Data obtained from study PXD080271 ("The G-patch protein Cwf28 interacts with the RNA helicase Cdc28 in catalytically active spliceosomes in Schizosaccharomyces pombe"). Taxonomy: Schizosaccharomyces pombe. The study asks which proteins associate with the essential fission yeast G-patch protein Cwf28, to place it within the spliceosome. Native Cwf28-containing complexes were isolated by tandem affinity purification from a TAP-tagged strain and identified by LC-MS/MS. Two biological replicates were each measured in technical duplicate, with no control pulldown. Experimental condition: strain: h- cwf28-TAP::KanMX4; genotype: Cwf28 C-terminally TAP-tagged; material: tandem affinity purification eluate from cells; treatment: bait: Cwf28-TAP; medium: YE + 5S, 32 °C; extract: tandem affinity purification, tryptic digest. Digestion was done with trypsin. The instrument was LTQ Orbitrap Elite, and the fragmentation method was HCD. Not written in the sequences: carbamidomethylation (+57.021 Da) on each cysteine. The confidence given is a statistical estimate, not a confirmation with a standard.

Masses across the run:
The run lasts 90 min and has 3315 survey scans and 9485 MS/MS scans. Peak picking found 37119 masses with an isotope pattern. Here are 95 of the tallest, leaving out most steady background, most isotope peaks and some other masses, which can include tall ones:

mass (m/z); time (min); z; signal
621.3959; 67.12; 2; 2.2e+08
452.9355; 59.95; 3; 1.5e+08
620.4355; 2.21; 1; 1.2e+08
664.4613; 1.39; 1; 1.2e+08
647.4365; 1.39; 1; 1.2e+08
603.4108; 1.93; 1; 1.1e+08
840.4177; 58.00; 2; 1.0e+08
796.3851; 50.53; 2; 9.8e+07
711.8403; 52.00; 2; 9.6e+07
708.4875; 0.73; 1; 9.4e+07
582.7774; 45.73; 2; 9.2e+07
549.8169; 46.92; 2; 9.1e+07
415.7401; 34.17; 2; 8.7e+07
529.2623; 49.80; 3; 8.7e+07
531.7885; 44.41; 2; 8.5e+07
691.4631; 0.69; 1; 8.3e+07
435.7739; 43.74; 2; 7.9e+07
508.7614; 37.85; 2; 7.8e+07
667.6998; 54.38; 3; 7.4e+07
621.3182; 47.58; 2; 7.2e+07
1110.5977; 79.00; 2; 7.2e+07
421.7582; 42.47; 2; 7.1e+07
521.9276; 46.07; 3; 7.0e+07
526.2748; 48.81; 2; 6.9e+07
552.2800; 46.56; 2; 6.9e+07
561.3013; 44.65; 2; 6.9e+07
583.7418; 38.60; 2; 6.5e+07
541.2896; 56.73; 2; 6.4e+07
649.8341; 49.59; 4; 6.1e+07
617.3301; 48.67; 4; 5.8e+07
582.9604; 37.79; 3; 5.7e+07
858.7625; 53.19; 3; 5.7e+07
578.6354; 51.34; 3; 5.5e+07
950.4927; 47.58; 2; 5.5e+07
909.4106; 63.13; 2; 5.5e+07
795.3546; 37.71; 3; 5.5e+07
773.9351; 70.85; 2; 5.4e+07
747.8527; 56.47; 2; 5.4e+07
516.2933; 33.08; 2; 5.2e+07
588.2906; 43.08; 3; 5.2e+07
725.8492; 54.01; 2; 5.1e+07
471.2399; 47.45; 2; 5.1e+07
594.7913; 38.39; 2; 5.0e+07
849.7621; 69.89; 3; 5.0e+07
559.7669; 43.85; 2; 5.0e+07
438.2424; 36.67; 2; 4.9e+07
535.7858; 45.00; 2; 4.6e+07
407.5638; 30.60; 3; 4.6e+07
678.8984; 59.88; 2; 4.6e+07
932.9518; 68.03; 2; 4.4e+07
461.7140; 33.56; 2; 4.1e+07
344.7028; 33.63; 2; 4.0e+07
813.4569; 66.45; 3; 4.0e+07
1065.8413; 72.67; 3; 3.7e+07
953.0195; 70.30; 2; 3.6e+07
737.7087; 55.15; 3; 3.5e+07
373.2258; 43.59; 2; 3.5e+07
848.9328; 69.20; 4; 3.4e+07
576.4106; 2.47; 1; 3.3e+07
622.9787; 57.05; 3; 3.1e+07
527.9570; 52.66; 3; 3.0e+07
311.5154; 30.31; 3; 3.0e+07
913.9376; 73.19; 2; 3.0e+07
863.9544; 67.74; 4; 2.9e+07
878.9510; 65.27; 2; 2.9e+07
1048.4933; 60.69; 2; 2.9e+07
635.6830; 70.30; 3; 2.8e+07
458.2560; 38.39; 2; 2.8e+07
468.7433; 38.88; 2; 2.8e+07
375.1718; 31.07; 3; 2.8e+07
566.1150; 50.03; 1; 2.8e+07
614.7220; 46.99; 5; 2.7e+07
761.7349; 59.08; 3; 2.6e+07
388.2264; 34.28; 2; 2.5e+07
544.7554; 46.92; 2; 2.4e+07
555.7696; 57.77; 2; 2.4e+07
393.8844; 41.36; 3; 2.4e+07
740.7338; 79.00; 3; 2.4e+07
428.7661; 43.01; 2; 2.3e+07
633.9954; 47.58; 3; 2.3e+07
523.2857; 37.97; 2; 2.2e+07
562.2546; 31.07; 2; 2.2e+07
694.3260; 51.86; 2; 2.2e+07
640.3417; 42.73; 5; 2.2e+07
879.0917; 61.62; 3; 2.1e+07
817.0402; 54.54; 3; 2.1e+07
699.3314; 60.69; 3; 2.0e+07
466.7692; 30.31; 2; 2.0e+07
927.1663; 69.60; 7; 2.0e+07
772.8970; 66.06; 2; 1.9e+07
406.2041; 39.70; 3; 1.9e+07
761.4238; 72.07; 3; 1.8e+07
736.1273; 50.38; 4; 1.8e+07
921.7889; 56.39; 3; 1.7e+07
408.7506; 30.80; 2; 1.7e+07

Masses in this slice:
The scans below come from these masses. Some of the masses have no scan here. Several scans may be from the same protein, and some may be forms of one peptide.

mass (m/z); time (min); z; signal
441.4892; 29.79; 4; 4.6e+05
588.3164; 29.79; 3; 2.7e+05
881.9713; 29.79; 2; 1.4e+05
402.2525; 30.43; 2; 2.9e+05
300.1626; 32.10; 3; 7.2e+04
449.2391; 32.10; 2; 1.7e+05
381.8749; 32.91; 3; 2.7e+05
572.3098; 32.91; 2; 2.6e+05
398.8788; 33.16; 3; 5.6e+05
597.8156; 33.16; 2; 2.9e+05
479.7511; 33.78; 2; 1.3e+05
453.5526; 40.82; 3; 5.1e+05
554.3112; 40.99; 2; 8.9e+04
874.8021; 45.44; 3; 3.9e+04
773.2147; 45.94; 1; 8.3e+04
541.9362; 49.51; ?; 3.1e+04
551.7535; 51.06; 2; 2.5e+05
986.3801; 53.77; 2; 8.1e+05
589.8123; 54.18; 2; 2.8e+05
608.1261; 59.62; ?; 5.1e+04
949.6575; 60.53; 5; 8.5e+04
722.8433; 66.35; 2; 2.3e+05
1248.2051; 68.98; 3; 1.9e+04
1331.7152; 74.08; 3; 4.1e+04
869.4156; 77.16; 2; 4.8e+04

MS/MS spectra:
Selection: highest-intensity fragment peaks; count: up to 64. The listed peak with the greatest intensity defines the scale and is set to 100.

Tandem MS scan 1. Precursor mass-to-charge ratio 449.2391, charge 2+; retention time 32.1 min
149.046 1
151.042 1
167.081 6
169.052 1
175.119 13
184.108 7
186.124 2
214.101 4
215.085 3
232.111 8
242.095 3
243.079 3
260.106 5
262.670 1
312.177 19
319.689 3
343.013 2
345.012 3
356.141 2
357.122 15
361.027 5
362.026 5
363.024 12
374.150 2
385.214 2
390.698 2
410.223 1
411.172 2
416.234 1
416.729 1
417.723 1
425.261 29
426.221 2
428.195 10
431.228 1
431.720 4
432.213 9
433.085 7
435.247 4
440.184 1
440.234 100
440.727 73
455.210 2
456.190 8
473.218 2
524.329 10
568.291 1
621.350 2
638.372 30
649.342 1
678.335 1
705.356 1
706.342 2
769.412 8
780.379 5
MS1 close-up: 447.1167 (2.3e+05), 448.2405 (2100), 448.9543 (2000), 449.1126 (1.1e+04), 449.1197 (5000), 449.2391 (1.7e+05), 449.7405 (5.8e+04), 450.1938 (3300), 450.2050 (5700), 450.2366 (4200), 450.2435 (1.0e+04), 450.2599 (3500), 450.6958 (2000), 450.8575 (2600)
Top hit: QMNVIHR, probability 0.99
From: Large ribosomal subunit protein eL15A (rpl15, O74895) (or a close relative)
Annotated peaks:
mz,ion
175.119,y1
312.177,y2
425.261,y3
524.329,y4
262.670,y4^2
638.372,y5
319.689,y5^2
769.412,y6
385.214,y6^2
260.106,b2
374.150,b3
473.218,b4
621.350,y5-NH3
242.095,b2-H2O
243.079,b2-NH3
356.141,b3-H2O
357.122,b3-NH3
455.210,b4-H2O
456.190,b4-NH3
568.291,b5-H2O
705.356,b6-H2O
232.111,a2
440.234,precursor-H2O^2
440.727,precursor-NH3^2

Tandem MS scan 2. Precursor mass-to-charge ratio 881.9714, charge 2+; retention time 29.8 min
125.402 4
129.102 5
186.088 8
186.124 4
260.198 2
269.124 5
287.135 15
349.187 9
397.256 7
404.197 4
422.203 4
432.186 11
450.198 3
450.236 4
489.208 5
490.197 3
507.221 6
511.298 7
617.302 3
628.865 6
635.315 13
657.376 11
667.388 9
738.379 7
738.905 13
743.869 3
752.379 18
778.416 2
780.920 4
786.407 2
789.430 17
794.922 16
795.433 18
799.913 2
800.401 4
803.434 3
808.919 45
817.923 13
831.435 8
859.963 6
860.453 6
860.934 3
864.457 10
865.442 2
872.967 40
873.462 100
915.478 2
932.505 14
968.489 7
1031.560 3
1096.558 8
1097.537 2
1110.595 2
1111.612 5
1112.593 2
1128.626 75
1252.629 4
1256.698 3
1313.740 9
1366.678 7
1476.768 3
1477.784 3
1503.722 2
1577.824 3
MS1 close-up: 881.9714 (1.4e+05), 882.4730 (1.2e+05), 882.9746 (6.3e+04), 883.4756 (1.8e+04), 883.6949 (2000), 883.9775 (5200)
Top hit: GQTYGKPVHQGVNHLK, probability 0.99
From: Large ribosomal subunit protein eL15A (rpl15, O74895) (or a close relative)
Annotated peaks:
mz,ion
260.198,y2
397.256,y3
511.298,y4
667.388,y6
932.505,y8
1128.626,y10
628.865,y11^2
1313.740,y12
657.376,y12^2
738.905,y13^2
789.430,y14^2
186.088,b2
287.135,b3
450.198,b4
507.221,b5
635.315,b6
831.435,b8
968.489,b9
1096.558,b10
1252.629,b12
1366.678,b13
752.379,b14^2
808.919,b15^2
129.102,y1-H2O
778.416,y7-NH3
915.478,y8-NH3
1111.612,y10-NH3
780.920,y14-NH3^2
269.124,b3-H2O
432.186,b4-H2O
489.208,b5-H2O
490.197,b5-NH3
617.302,b6-H2O
743.869,b14-NH3^2
799.913,b15-H2O^2
800.401,b15-NH3^2
422.203,a4
872.967,precursor-H2O^2
873.462,precursor-NH3^2
186.124,int(GK)
349.187,int(YGK)
450.236,int(TYGK)

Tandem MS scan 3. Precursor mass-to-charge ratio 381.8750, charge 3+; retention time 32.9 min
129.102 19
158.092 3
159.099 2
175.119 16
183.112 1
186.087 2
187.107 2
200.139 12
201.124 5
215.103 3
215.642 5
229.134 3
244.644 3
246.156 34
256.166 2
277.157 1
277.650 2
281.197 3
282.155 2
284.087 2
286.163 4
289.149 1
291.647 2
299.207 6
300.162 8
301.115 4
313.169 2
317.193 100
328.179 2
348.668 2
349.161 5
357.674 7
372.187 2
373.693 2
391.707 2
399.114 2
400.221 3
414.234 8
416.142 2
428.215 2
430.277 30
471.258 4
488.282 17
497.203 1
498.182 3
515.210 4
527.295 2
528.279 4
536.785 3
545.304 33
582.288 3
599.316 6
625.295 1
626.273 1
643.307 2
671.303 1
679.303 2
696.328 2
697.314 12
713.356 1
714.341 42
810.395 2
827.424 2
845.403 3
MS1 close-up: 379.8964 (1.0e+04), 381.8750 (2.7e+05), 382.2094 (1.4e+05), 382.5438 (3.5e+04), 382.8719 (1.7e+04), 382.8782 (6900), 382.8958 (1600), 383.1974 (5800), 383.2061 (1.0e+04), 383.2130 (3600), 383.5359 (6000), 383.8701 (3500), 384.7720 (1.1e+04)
Top hit: AKVDGQDLAAR, probability 0.99
From: Splicing factor 3B subunit 6-like protein (SPBC29A3.07c, O59670)
Annotated peaks:
mz,ion
175.119,y1
246.156,y2
317.193,y3
159.099,y3^2
430.277,y4
215.642,y4^2
545.304,y5
845.403,y8
536.785,y10^2
200.139,b2
299.207,b3
414.234,b4
471.258,b5
599.316,b6
300.162,b6^2
714.341,b7
357.674,b7^2
827.424,b8
158.092,y1-NH3
527.295,y5-H2O
528.279,y5-NH3
328.179,y6-H2O^2
713.356,y7-NH3
183.112,b2-NH3
281.197,b3-H2O
582.288,b6-NH3
291.647,b6-NH3^2
696.328,b7-H2O
697.314,b7-NH3
348.668,b7-H2O^2
349.161,b7-NH3^2
810.395,b8-NH3
186.087,int(GQ)
187.107,int(VD-CO)
215.103,int(VD)
256.166,int(LAA)
301.115,int(DGQ)
400.221,int(KVDG)
416.142,int(DGQD)
428.215,int(QDLA)

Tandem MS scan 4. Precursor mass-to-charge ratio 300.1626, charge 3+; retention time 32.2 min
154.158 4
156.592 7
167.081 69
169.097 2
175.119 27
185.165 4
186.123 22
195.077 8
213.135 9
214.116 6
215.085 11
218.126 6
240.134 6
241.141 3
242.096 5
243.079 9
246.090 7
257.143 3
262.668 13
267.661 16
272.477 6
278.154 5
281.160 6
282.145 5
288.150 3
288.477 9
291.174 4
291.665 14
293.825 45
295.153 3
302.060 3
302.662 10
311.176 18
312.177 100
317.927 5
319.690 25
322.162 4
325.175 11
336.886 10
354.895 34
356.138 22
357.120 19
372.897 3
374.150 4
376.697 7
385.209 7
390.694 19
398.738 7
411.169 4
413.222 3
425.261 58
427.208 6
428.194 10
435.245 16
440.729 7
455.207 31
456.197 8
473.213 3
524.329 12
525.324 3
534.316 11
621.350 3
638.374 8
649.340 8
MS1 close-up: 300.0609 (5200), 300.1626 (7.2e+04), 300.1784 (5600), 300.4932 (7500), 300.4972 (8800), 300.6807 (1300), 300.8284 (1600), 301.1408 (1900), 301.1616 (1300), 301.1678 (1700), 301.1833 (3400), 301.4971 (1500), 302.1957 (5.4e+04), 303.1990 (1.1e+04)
Top hit: QMNVIHR with an M+1 precursor, probability 0.99
From: Large ribosomal subunit protein eL15A (rpl15, O74895) (or a close relative)
Annotated peaks:
mz,ion
175.119,y1
312.177,y2
156.592,y2^2
425.261,y3
213.135,y3^2
524.329,y4
262.668,y4^2
638.374,y5
319.690,y5^2
385.209,y6^2
257.143,y6^3
374.150,b3
473.213,b4
295.153,y2-NH3
621.350,y5-NH3
311.176,y5-NH3^2
376.697,y6-NH3^2
242.096,b2-H2O
243.079,b2-NH3
356.138,b3-H2O
357.120,b3-NH3
455.207,b4-H2O
293.825,precursor-H2O^3
186.123,int(NV-CO)
214.116,int(NV)
246.090,int(MN)

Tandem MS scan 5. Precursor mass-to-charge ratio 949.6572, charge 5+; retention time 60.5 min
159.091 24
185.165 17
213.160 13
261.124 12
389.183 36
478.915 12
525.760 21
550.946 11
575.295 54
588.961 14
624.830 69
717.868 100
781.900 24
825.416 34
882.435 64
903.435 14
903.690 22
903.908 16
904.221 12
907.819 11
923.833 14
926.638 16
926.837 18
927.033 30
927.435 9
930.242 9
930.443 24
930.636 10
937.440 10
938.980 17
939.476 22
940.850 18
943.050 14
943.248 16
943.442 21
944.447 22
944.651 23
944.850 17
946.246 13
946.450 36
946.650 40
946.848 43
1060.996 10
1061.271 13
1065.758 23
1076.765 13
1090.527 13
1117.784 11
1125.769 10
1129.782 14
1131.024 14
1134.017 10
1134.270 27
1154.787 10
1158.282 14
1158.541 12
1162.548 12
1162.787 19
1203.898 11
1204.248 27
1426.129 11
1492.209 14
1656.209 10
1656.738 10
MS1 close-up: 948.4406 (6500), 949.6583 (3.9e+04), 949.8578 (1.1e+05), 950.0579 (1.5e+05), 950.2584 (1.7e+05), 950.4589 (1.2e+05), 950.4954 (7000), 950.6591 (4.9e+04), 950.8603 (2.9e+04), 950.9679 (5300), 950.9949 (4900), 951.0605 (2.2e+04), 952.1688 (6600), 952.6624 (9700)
Top hit: no peptide assigned

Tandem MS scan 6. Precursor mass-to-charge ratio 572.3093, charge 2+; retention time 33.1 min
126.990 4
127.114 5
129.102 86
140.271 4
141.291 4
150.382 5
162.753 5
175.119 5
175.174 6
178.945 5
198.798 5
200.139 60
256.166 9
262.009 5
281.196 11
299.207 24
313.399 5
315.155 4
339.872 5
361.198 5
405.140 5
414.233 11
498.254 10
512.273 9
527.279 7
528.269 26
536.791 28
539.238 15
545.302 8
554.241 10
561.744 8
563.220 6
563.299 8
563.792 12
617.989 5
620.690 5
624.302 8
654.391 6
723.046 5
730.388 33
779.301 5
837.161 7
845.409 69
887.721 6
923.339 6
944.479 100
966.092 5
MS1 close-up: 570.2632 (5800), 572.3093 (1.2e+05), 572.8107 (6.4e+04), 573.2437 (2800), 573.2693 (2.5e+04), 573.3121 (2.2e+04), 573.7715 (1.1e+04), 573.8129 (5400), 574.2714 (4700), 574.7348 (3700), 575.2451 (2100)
Same neutral mass as scan 3, in a different charge state and at about the same time. The peaks in common include scan 3's b2, b3, b4, y1, y5, y8 and y10^2.
Top hit: AKVDGQDLAAR, probability 0.99
From: Splicing factor 3B subunit 6-like protein (SPBC29A3.07c, O59670)
Annotated peaks:
mz,ion
175.119,y1
545.302,y5
730.388,y7
845.409,y8
944.479,y9
536.791,y10^2
200.139,b2
299.207,b3
414.233,b4
281.196,b3-H2O
563.299,precursor-H2O^2
563.792,precursor-NH3^2
256.166,int(LAA)

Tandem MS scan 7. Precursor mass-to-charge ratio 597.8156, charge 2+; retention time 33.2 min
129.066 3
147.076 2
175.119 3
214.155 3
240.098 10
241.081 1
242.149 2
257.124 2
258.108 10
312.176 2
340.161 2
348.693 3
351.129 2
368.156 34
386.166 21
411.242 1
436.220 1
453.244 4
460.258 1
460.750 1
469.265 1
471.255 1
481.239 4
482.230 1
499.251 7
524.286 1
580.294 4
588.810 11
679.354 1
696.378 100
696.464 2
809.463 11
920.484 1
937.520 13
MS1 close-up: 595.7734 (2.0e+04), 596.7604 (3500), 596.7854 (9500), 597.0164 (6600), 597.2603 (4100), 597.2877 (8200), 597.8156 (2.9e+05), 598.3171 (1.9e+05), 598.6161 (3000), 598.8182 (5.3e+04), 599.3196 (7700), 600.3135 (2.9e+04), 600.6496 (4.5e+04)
Top hit: EQQIPSTVHR, probability 0.99
From: Small ribosomal subunit protein uS10 (rps20, O74893)
Annotated peaks:
mz,ion
175.119,y1
312.176,y2
411.242,y3
696.378,y6
348.693,y6^2
809.463,y7
937.520,y8
469.265,y8^2
258.108,b2
386.166,b3
499.251,b4
679.354,y6-NH3
460.258,y8-H2O^2
460.750,y8-NH3^2
524.286,y9-H2O^2
240.098,b2-H2O
241.081,b2-NH3
368.156,b3-H2O
481.239,b4-H2O
471.255,a4
588.810,precursor-H2O^2
214.155,int(QI-CO)
242.149,int(QI)
257.124,int(QQ)

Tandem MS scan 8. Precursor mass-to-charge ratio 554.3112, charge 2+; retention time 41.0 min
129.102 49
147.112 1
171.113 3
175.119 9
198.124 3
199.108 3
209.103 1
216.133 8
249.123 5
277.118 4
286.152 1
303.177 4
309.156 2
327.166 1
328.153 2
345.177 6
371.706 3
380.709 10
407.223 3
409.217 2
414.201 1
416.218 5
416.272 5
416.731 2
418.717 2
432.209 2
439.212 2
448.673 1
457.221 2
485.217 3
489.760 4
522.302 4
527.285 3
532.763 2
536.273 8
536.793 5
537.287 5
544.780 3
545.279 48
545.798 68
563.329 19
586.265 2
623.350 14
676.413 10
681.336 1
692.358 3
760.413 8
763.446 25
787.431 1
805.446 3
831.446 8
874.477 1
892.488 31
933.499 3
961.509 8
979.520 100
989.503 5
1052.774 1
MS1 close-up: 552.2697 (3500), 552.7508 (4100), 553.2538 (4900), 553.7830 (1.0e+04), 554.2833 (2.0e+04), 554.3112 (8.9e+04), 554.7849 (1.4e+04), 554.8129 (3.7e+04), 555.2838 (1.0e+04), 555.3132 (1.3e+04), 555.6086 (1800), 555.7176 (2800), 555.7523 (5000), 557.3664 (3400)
Top hit: KSESLFLQR, probability 0.99
From: Large ribosomal subunit protein eL24A (rpl2401, Q92354) (or a close relative)
Annotated peaks:
mz,ion
175.119,y1
303.177,y2
563.329,y4
676.413,y5
763.446,y6
892.488,y7
979.520,y8
216.133,b2
345.177,b3
432.209,b4
692.358,b6
805.446,b7
933.499,b8
286.152,y2-NH3
874.477,y7-H2O
961.509,y8-H2O
198.124,b2-H2O
199.108,b2-NH3
327.166,b3-H2O
328.153,b3-NH3
414.201,b4-H2O
527.285,b5-H2O
787.431,b7-H2O
545.798,precursor-NH3^2

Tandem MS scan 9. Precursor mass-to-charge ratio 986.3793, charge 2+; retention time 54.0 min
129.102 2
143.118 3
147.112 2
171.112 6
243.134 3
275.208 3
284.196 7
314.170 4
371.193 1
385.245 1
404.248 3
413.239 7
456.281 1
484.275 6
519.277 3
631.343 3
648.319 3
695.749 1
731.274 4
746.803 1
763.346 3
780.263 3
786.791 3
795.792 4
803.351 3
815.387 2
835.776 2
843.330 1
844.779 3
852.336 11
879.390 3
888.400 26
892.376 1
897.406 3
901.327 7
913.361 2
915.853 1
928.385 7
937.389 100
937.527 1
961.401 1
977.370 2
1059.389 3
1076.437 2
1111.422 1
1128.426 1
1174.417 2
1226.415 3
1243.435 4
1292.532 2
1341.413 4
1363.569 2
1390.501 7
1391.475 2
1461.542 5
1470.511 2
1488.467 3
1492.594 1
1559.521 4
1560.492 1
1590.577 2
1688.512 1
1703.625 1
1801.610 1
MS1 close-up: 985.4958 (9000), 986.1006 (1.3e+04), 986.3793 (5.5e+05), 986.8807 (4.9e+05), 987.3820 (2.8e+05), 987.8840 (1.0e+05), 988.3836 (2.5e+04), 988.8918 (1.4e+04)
Top hit: no peptide assigned

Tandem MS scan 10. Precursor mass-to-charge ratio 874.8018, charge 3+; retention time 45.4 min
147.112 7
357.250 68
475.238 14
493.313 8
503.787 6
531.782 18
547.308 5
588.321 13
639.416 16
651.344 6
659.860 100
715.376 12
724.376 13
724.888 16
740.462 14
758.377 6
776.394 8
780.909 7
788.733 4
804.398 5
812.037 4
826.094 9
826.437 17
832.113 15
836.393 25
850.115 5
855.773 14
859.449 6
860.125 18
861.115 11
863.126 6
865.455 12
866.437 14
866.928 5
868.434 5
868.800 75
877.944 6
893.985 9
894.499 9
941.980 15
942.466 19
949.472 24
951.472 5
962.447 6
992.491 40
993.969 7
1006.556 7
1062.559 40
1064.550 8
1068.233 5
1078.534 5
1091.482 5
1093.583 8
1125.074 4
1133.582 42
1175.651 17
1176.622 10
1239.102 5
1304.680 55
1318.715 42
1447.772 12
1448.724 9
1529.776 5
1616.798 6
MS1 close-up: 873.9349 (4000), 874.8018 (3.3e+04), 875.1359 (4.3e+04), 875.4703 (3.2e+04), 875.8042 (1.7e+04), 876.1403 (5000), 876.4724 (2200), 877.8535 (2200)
Top hit: no peptide assigned

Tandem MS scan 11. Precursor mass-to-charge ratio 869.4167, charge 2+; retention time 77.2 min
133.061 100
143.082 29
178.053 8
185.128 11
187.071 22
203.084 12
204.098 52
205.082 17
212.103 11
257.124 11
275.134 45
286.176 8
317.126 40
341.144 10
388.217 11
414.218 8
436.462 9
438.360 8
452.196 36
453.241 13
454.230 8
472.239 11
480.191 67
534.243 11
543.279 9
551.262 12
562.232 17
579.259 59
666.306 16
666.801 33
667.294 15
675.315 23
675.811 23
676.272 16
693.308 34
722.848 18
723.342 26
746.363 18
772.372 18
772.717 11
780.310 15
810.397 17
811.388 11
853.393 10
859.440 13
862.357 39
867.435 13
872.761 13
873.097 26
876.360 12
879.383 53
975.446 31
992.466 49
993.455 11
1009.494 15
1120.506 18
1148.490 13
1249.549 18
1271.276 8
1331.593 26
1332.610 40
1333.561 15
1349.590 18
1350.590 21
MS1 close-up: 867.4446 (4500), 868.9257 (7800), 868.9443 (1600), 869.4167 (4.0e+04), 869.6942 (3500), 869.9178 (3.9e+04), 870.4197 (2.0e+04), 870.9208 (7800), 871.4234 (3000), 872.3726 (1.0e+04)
Top hit: unidentified

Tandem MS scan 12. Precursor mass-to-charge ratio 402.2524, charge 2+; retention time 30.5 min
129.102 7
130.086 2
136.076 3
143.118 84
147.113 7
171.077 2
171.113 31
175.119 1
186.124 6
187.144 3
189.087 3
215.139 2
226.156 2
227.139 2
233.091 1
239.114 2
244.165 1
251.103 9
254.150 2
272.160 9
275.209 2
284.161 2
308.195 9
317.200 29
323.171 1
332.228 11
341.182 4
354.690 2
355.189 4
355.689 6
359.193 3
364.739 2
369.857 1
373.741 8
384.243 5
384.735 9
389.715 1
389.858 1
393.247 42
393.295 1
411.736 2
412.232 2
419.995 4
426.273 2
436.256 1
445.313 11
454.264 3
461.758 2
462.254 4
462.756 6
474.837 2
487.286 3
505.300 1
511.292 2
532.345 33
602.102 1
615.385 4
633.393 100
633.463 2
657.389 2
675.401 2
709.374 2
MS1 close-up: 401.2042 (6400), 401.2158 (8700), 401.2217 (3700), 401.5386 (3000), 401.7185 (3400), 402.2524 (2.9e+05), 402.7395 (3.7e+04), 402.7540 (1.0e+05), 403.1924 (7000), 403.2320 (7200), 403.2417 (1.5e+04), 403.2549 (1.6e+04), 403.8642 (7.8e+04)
Top hit: GLTSIGKK, probability 0.99
From: Large ribosomal subunit protein eL15A (rpl15, O74895) (or a close relative)
Annotated peaks:
mz,ion
147.113,y1
275.209,y2
332.228,y3
445.313,y4
532.345,y5
633.393,y6
317.200,y6^2
373.741,y7^2
171.113,b2
272.160,b3
359.193,b4
657.389,b7
129.102,y1-H2O
130.086,y1-NH3
615.385,y6-H2O
308.195,y6-H2O^2
364.739,y7-H2O^2
254.150,b3-H2O
341.182,b4-H2O
454.264,b5-H2O
511.292,b6-H2O
143.118,a2
244.165,a3
393.247,precursor-H2O^2
171.077,int(TS-H2O)
186.124,int(GK)
187.144,int(LT-CO)
189.087,int(TS)
215.139,int(LT)

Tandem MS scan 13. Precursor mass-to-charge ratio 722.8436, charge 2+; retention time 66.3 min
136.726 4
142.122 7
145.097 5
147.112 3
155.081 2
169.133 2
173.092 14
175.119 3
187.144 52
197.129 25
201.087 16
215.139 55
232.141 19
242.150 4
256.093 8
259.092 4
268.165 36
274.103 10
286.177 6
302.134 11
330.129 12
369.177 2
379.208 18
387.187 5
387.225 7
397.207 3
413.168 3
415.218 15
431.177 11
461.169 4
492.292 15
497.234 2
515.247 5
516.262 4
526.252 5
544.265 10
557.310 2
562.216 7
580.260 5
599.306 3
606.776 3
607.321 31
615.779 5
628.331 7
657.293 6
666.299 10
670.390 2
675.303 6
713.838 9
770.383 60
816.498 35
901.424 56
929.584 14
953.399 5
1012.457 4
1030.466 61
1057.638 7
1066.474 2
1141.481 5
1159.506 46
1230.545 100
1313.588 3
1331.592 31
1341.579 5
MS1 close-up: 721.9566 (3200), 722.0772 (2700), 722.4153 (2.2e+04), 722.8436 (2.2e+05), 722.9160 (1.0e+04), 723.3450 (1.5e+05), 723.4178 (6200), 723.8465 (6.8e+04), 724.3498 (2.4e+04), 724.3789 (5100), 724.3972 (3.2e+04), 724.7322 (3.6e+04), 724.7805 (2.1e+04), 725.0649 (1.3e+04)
Top hit: ITAEEMYDLFGR, probability 0.99
From: Splicing factor 3B subunit 6-like protein (SPBC29A3.07c, O59670)
Annotated peaks:
mz,ion
175.119,y1
232.141,y2
379.208,y3
492.292,y4
607.321,y5
770.383,y6
901.424,y7
1030.466,y8
1159.506,y9
580.260,y9^2
1230.545,y10
615.779,y10^2
1331.592,y11
666.299,y11^2
215.139,b2
286.177,b3
415.218,b4
544.265,b5
675.303,b6
953.399,b8
1066.474,b9
1012.457,y8-H2O
606.776,y10-H2O^2
1313.588,y11-H2O
197.129,b2-H2O
268.165,b3-H2O
397.207,b4-H2O
526.252,b5-H2O
657.293,b6-H2O
187.144,a2
387.225,a4
516.262,a5
713.838,precursor-H2O^2
145.097,int(TA-CO)
155.081,int(TA-H2O)
173.092,int(TA)
201.087,int(AE)
259.092,int(EE)
302.134,int(TAE)
330.129,int(AEE)
431.177,int(TAEE)
461.169,int(AEEM)
Likely co-fragmented peptide: GSELQLPFQAIIK/2 at m/z 722.41, with y1 147.112, b3 274.103, b4 387.187, b5 515.247, b6 628.331, y7 816.498, y8 929.584, y9 1057.638

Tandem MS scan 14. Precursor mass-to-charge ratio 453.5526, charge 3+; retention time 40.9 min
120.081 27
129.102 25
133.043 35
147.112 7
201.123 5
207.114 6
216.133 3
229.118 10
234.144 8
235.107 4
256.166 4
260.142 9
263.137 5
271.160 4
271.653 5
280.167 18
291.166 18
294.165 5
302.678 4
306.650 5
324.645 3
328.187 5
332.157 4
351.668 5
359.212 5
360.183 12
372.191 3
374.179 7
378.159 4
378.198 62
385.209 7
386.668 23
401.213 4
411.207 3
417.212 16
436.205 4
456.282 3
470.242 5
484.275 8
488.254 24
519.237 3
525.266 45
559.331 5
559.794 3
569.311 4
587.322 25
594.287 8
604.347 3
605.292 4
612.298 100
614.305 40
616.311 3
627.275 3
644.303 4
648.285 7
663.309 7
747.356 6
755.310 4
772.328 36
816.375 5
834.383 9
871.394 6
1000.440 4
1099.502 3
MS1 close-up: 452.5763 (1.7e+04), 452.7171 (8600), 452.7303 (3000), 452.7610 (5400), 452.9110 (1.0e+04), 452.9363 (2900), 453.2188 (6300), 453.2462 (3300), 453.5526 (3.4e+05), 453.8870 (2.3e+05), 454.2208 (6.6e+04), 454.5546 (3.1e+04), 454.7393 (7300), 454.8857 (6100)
Top hit: MKVEVCSFSGSK, probability 0.99
From: Large ribosomal subunit protein eL24A (rpl2401, Q92354) (or a close relative)
Annotated peaks:
mz,ion
147.112,y1
234.144,y2
291.166,y3
378.198,y4
525.266,y5
263.137,y5^2
612.298,y6
306.650,y6^2
772.328,y7
386.668,y7^2
871.394,y8
436.205,y8^2
1000.440,y9
1099.502,y10
614.305,y11^2
260.142,b2
359.212,b3
488.254,b4
587.322,b5
294.165,b5^2
747.356,b6
374.179,b6^2
834.383,b7
129.102,y1-H2O
216.133,y2-H2O
360.183,y4-H2O
594.287,y6-H2O
378.159,y7-NH3^2
470.242,b4-H2O
569.311,b5-H2O
816.375,b7-H2O
201.123,int(VE-CO)
207.114,int(SF-CO)
229.118,int(VE)
235.107,int(SF)
328.187,int(VEV)
456.282,int(KVEV)
120.081,imm. F
133.043,imm. C(cam)

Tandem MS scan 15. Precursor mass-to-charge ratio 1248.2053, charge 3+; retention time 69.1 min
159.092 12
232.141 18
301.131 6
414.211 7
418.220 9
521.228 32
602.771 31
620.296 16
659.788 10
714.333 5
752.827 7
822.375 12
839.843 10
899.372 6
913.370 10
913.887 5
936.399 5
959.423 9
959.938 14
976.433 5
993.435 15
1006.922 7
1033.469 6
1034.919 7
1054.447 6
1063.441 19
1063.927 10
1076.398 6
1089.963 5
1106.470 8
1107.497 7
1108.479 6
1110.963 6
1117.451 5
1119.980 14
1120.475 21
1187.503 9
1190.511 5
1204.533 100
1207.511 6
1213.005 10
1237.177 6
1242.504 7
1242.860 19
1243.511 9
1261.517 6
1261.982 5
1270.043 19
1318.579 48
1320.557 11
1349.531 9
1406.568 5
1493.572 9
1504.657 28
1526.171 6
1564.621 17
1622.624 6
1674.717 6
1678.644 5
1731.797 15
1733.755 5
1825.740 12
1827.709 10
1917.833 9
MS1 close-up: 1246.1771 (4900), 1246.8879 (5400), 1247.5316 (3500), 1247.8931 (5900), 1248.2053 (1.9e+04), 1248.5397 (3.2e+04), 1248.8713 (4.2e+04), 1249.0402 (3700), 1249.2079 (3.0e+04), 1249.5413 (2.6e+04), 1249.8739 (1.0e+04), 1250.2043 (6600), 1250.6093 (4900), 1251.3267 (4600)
Top hit: unknown

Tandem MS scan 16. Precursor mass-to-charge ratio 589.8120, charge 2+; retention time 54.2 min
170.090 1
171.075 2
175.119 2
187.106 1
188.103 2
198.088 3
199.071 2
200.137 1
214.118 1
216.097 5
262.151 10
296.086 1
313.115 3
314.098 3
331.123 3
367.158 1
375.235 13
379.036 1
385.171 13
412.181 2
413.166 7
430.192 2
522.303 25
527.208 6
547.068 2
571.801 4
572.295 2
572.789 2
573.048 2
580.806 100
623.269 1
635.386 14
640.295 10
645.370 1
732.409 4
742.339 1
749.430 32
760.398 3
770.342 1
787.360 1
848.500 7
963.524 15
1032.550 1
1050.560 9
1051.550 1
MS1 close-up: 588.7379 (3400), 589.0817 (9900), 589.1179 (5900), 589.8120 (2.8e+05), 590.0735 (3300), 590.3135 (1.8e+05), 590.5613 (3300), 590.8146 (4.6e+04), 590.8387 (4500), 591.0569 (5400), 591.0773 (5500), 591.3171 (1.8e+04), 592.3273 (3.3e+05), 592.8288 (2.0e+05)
Top hit: QSDVNLFLSR, probability 0.99
From: Large ribosomal subunit protein eL15A (rpl15, O74895) (or a close relative)
Annotated peaks:
mz,ion
175.119,y1
262.151,y2
375.235,y3
522.303,y4
635.386,y5
749.430,y6
848.500,y7
963.524,y8
1050.560,y9
216.097,b2
331.123,b3
430.192,b4
732.409,y6-NH3
1032.550,y9-H2O
198.088,b2-H2O
199.071,b2-NH3
313.115,b3-H2O
314.098,b3-NH3
412.181,b4-H2O
413.166,b4-NH3
527.208,b5-NH3
640.295,b6-NH3
787.360,b7-NH3
188.103,a2
580.806,precursor-H2O^2
214.118,int(VN)

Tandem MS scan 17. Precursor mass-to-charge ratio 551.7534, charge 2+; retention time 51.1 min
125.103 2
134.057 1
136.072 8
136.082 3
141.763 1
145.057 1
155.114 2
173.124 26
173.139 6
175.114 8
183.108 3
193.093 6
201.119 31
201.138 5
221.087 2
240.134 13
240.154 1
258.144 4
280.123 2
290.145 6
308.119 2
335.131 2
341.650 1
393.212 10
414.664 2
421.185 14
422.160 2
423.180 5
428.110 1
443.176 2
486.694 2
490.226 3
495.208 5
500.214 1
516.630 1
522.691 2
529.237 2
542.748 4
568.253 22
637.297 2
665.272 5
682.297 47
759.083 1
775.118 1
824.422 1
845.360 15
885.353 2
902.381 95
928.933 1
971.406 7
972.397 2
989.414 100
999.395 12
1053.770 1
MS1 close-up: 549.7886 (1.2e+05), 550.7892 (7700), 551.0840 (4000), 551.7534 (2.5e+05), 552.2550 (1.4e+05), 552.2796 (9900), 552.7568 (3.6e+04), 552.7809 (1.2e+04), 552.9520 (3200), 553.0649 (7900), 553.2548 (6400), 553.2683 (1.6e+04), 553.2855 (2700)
Top hit: LSGYNFMDR, probability 0.99
From: Splicing factor 3B subunit 6-like protein (SPBC29A3.07c, O59670)
Annotated peaks:
mz,ion
290.145,y2
421.185,y3
568.253,y4
682.297,y5
341.650,y5^2
845.360,y6
423.180,y6^2
902.381,y7
989.414,y8
495.208,y8^2
258.144,b3
665.272,y5-NH3
885.353,y7-NH3
443.176,y7-NH3^2
971.406,y8-H2O
486.694,y8-NH3^2
240.134,b3-H2O
542.748,precursor-H2O^2

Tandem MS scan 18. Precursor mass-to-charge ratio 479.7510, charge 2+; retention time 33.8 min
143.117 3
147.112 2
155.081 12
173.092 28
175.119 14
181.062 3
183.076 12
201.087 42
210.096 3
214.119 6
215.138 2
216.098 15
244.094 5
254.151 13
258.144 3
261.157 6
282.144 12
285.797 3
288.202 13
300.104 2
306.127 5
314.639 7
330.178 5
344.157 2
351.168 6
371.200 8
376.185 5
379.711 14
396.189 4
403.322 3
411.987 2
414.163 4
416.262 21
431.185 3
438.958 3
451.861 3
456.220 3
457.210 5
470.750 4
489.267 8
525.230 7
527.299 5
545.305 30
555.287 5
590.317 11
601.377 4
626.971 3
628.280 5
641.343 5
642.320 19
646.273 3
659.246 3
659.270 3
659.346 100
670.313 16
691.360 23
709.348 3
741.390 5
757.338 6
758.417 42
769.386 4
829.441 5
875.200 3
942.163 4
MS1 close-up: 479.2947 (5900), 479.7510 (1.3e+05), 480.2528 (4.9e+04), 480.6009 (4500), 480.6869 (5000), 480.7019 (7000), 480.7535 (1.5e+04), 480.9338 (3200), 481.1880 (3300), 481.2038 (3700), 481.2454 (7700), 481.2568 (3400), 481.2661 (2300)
Top hit: EAVNEQIR, probability 0.99
From: Uncharacterized protein C57A7.06 (SPAC57A7.06, P87137)
Annotated peaks:
mz,ion
175.119,y1
288.202,y2
416.262,y3
545.305,y4
659.346,y5
330.178,y5^2
758.417,y6
379.711,y6^2
201.087,b2
527.299,y4-H2O
641.343,y5-H2O
642.320,y5-NH3
741.390,y6-NH3
371.200,y6-NH3^2
183.076,b2-H2O
282.144,b3-H2O
396.189,b4-H2O
525.230,b5-H2O
173.092,a2
470.750,precursor-H2O^2
214.119,int(VN)
244.094,int(NE)
Likely co-fragmented peptide: SQSQQSVTTIDNK/3 at m/z 479.24, with y1 147.112, b2 216.098, y2 261.157, y3 376.185, y4 489.267, y5 590.317, y6 691.360

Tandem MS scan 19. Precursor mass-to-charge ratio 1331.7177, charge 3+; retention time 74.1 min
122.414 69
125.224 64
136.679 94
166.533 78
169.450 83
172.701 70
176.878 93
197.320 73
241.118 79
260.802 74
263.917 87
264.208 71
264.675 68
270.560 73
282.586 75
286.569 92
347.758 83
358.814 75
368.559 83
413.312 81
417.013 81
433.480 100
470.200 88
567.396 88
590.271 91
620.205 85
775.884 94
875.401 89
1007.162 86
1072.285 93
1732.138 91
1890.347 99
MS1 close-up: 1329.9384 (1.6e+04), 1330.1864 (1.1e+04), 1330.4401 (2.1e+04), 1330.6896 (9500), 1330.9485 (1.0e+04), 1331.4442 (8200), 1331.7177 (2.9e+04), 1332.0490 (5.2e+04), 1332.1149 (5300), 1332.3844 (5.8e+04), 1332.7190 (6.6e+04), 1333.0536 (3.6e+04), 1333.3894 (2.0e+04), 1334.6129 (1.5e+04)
Top hit: unassigned

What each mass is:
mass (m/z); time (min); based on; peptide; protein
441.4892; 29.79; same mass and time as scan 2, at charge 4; GQTYGKPVHQGVNHLK; rpl15 (or a close relative)
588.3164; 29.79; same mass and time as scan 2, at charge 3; GQTYGKPVHQGVNHLK; rpl15 (or a close relative)
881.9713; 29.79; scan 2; GQTYGKPVHQGVNHLK; rpl15 (or a close relative)
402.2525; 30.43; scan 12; GLTSIGKK; rpl15 (or a close relative)
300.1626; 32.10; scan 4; QMNVIHR with an M+1 precursor; rpl15 (or a close relative)
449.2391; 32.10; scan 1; QMNVIHR; rpl15 (or a close relative)
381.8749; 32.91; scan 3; AKVDGQDLAAR; SPBC29A3.07c
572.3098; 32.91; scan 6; AKVDGQDLAAR; SPBC29A3.07c
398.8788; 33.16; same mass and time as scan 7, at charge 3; EQQIPSTVHR; rps20
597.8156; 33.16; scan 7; EQQIPSTVHR; rps20
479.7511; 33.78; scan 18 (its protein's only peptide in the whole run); EAVNEQIR; SPAC57A7.06 (rests on one peptide)
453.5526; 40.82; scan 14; MKVEVCSFSGSK; rpl2401 (or a close relative)
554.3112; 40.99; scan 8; KSESLFLQR; rpl2401 (or a close relative)
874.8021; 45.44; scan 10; not assigned; -
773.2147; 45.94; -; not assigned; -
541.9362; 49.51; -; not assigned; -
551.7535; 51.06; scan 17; LSGYNFMDR; SPBC29A3.07c
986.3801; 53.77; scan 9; not assigned; -
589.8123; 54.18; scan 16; QSDVNLFLSR; rpl15 (or a close relative)
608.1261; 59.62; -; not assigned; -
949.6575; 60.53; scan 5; not assigned; -
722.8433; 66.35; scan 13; ITAEEMYDLFGR; SPBC29A3.07c
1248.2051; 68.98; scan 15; not assigned; -
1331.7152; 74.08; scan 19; not assigned; -
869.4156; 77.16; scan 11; not assigned; -

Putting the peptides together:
- Scans 1, 2, 4, 12 and 16: 4 peptides of Large ribosomal subunit protein eL15A (rpl15, O74895). These scans cover residues 15-24, 32-38, 78-93 and 163-170 of its 201 residues. Each could also come from a close relative.
- Scans 3, 6, 13 and 17: 3 peptides of Splicing factor 3B subunit 6-like protein (SPBC29A3.07c, O59670). These scans cover residues 23-34, 70-78 and 90-100 of its 115 residues.
- Scans 8 and 14: 2 peptides of Large ribosomal subunit protein eL24A (rpl2401, Q92354). These scans cover residues 1-12 and 35-43 of its 149 residues. Each could also come from a close relative.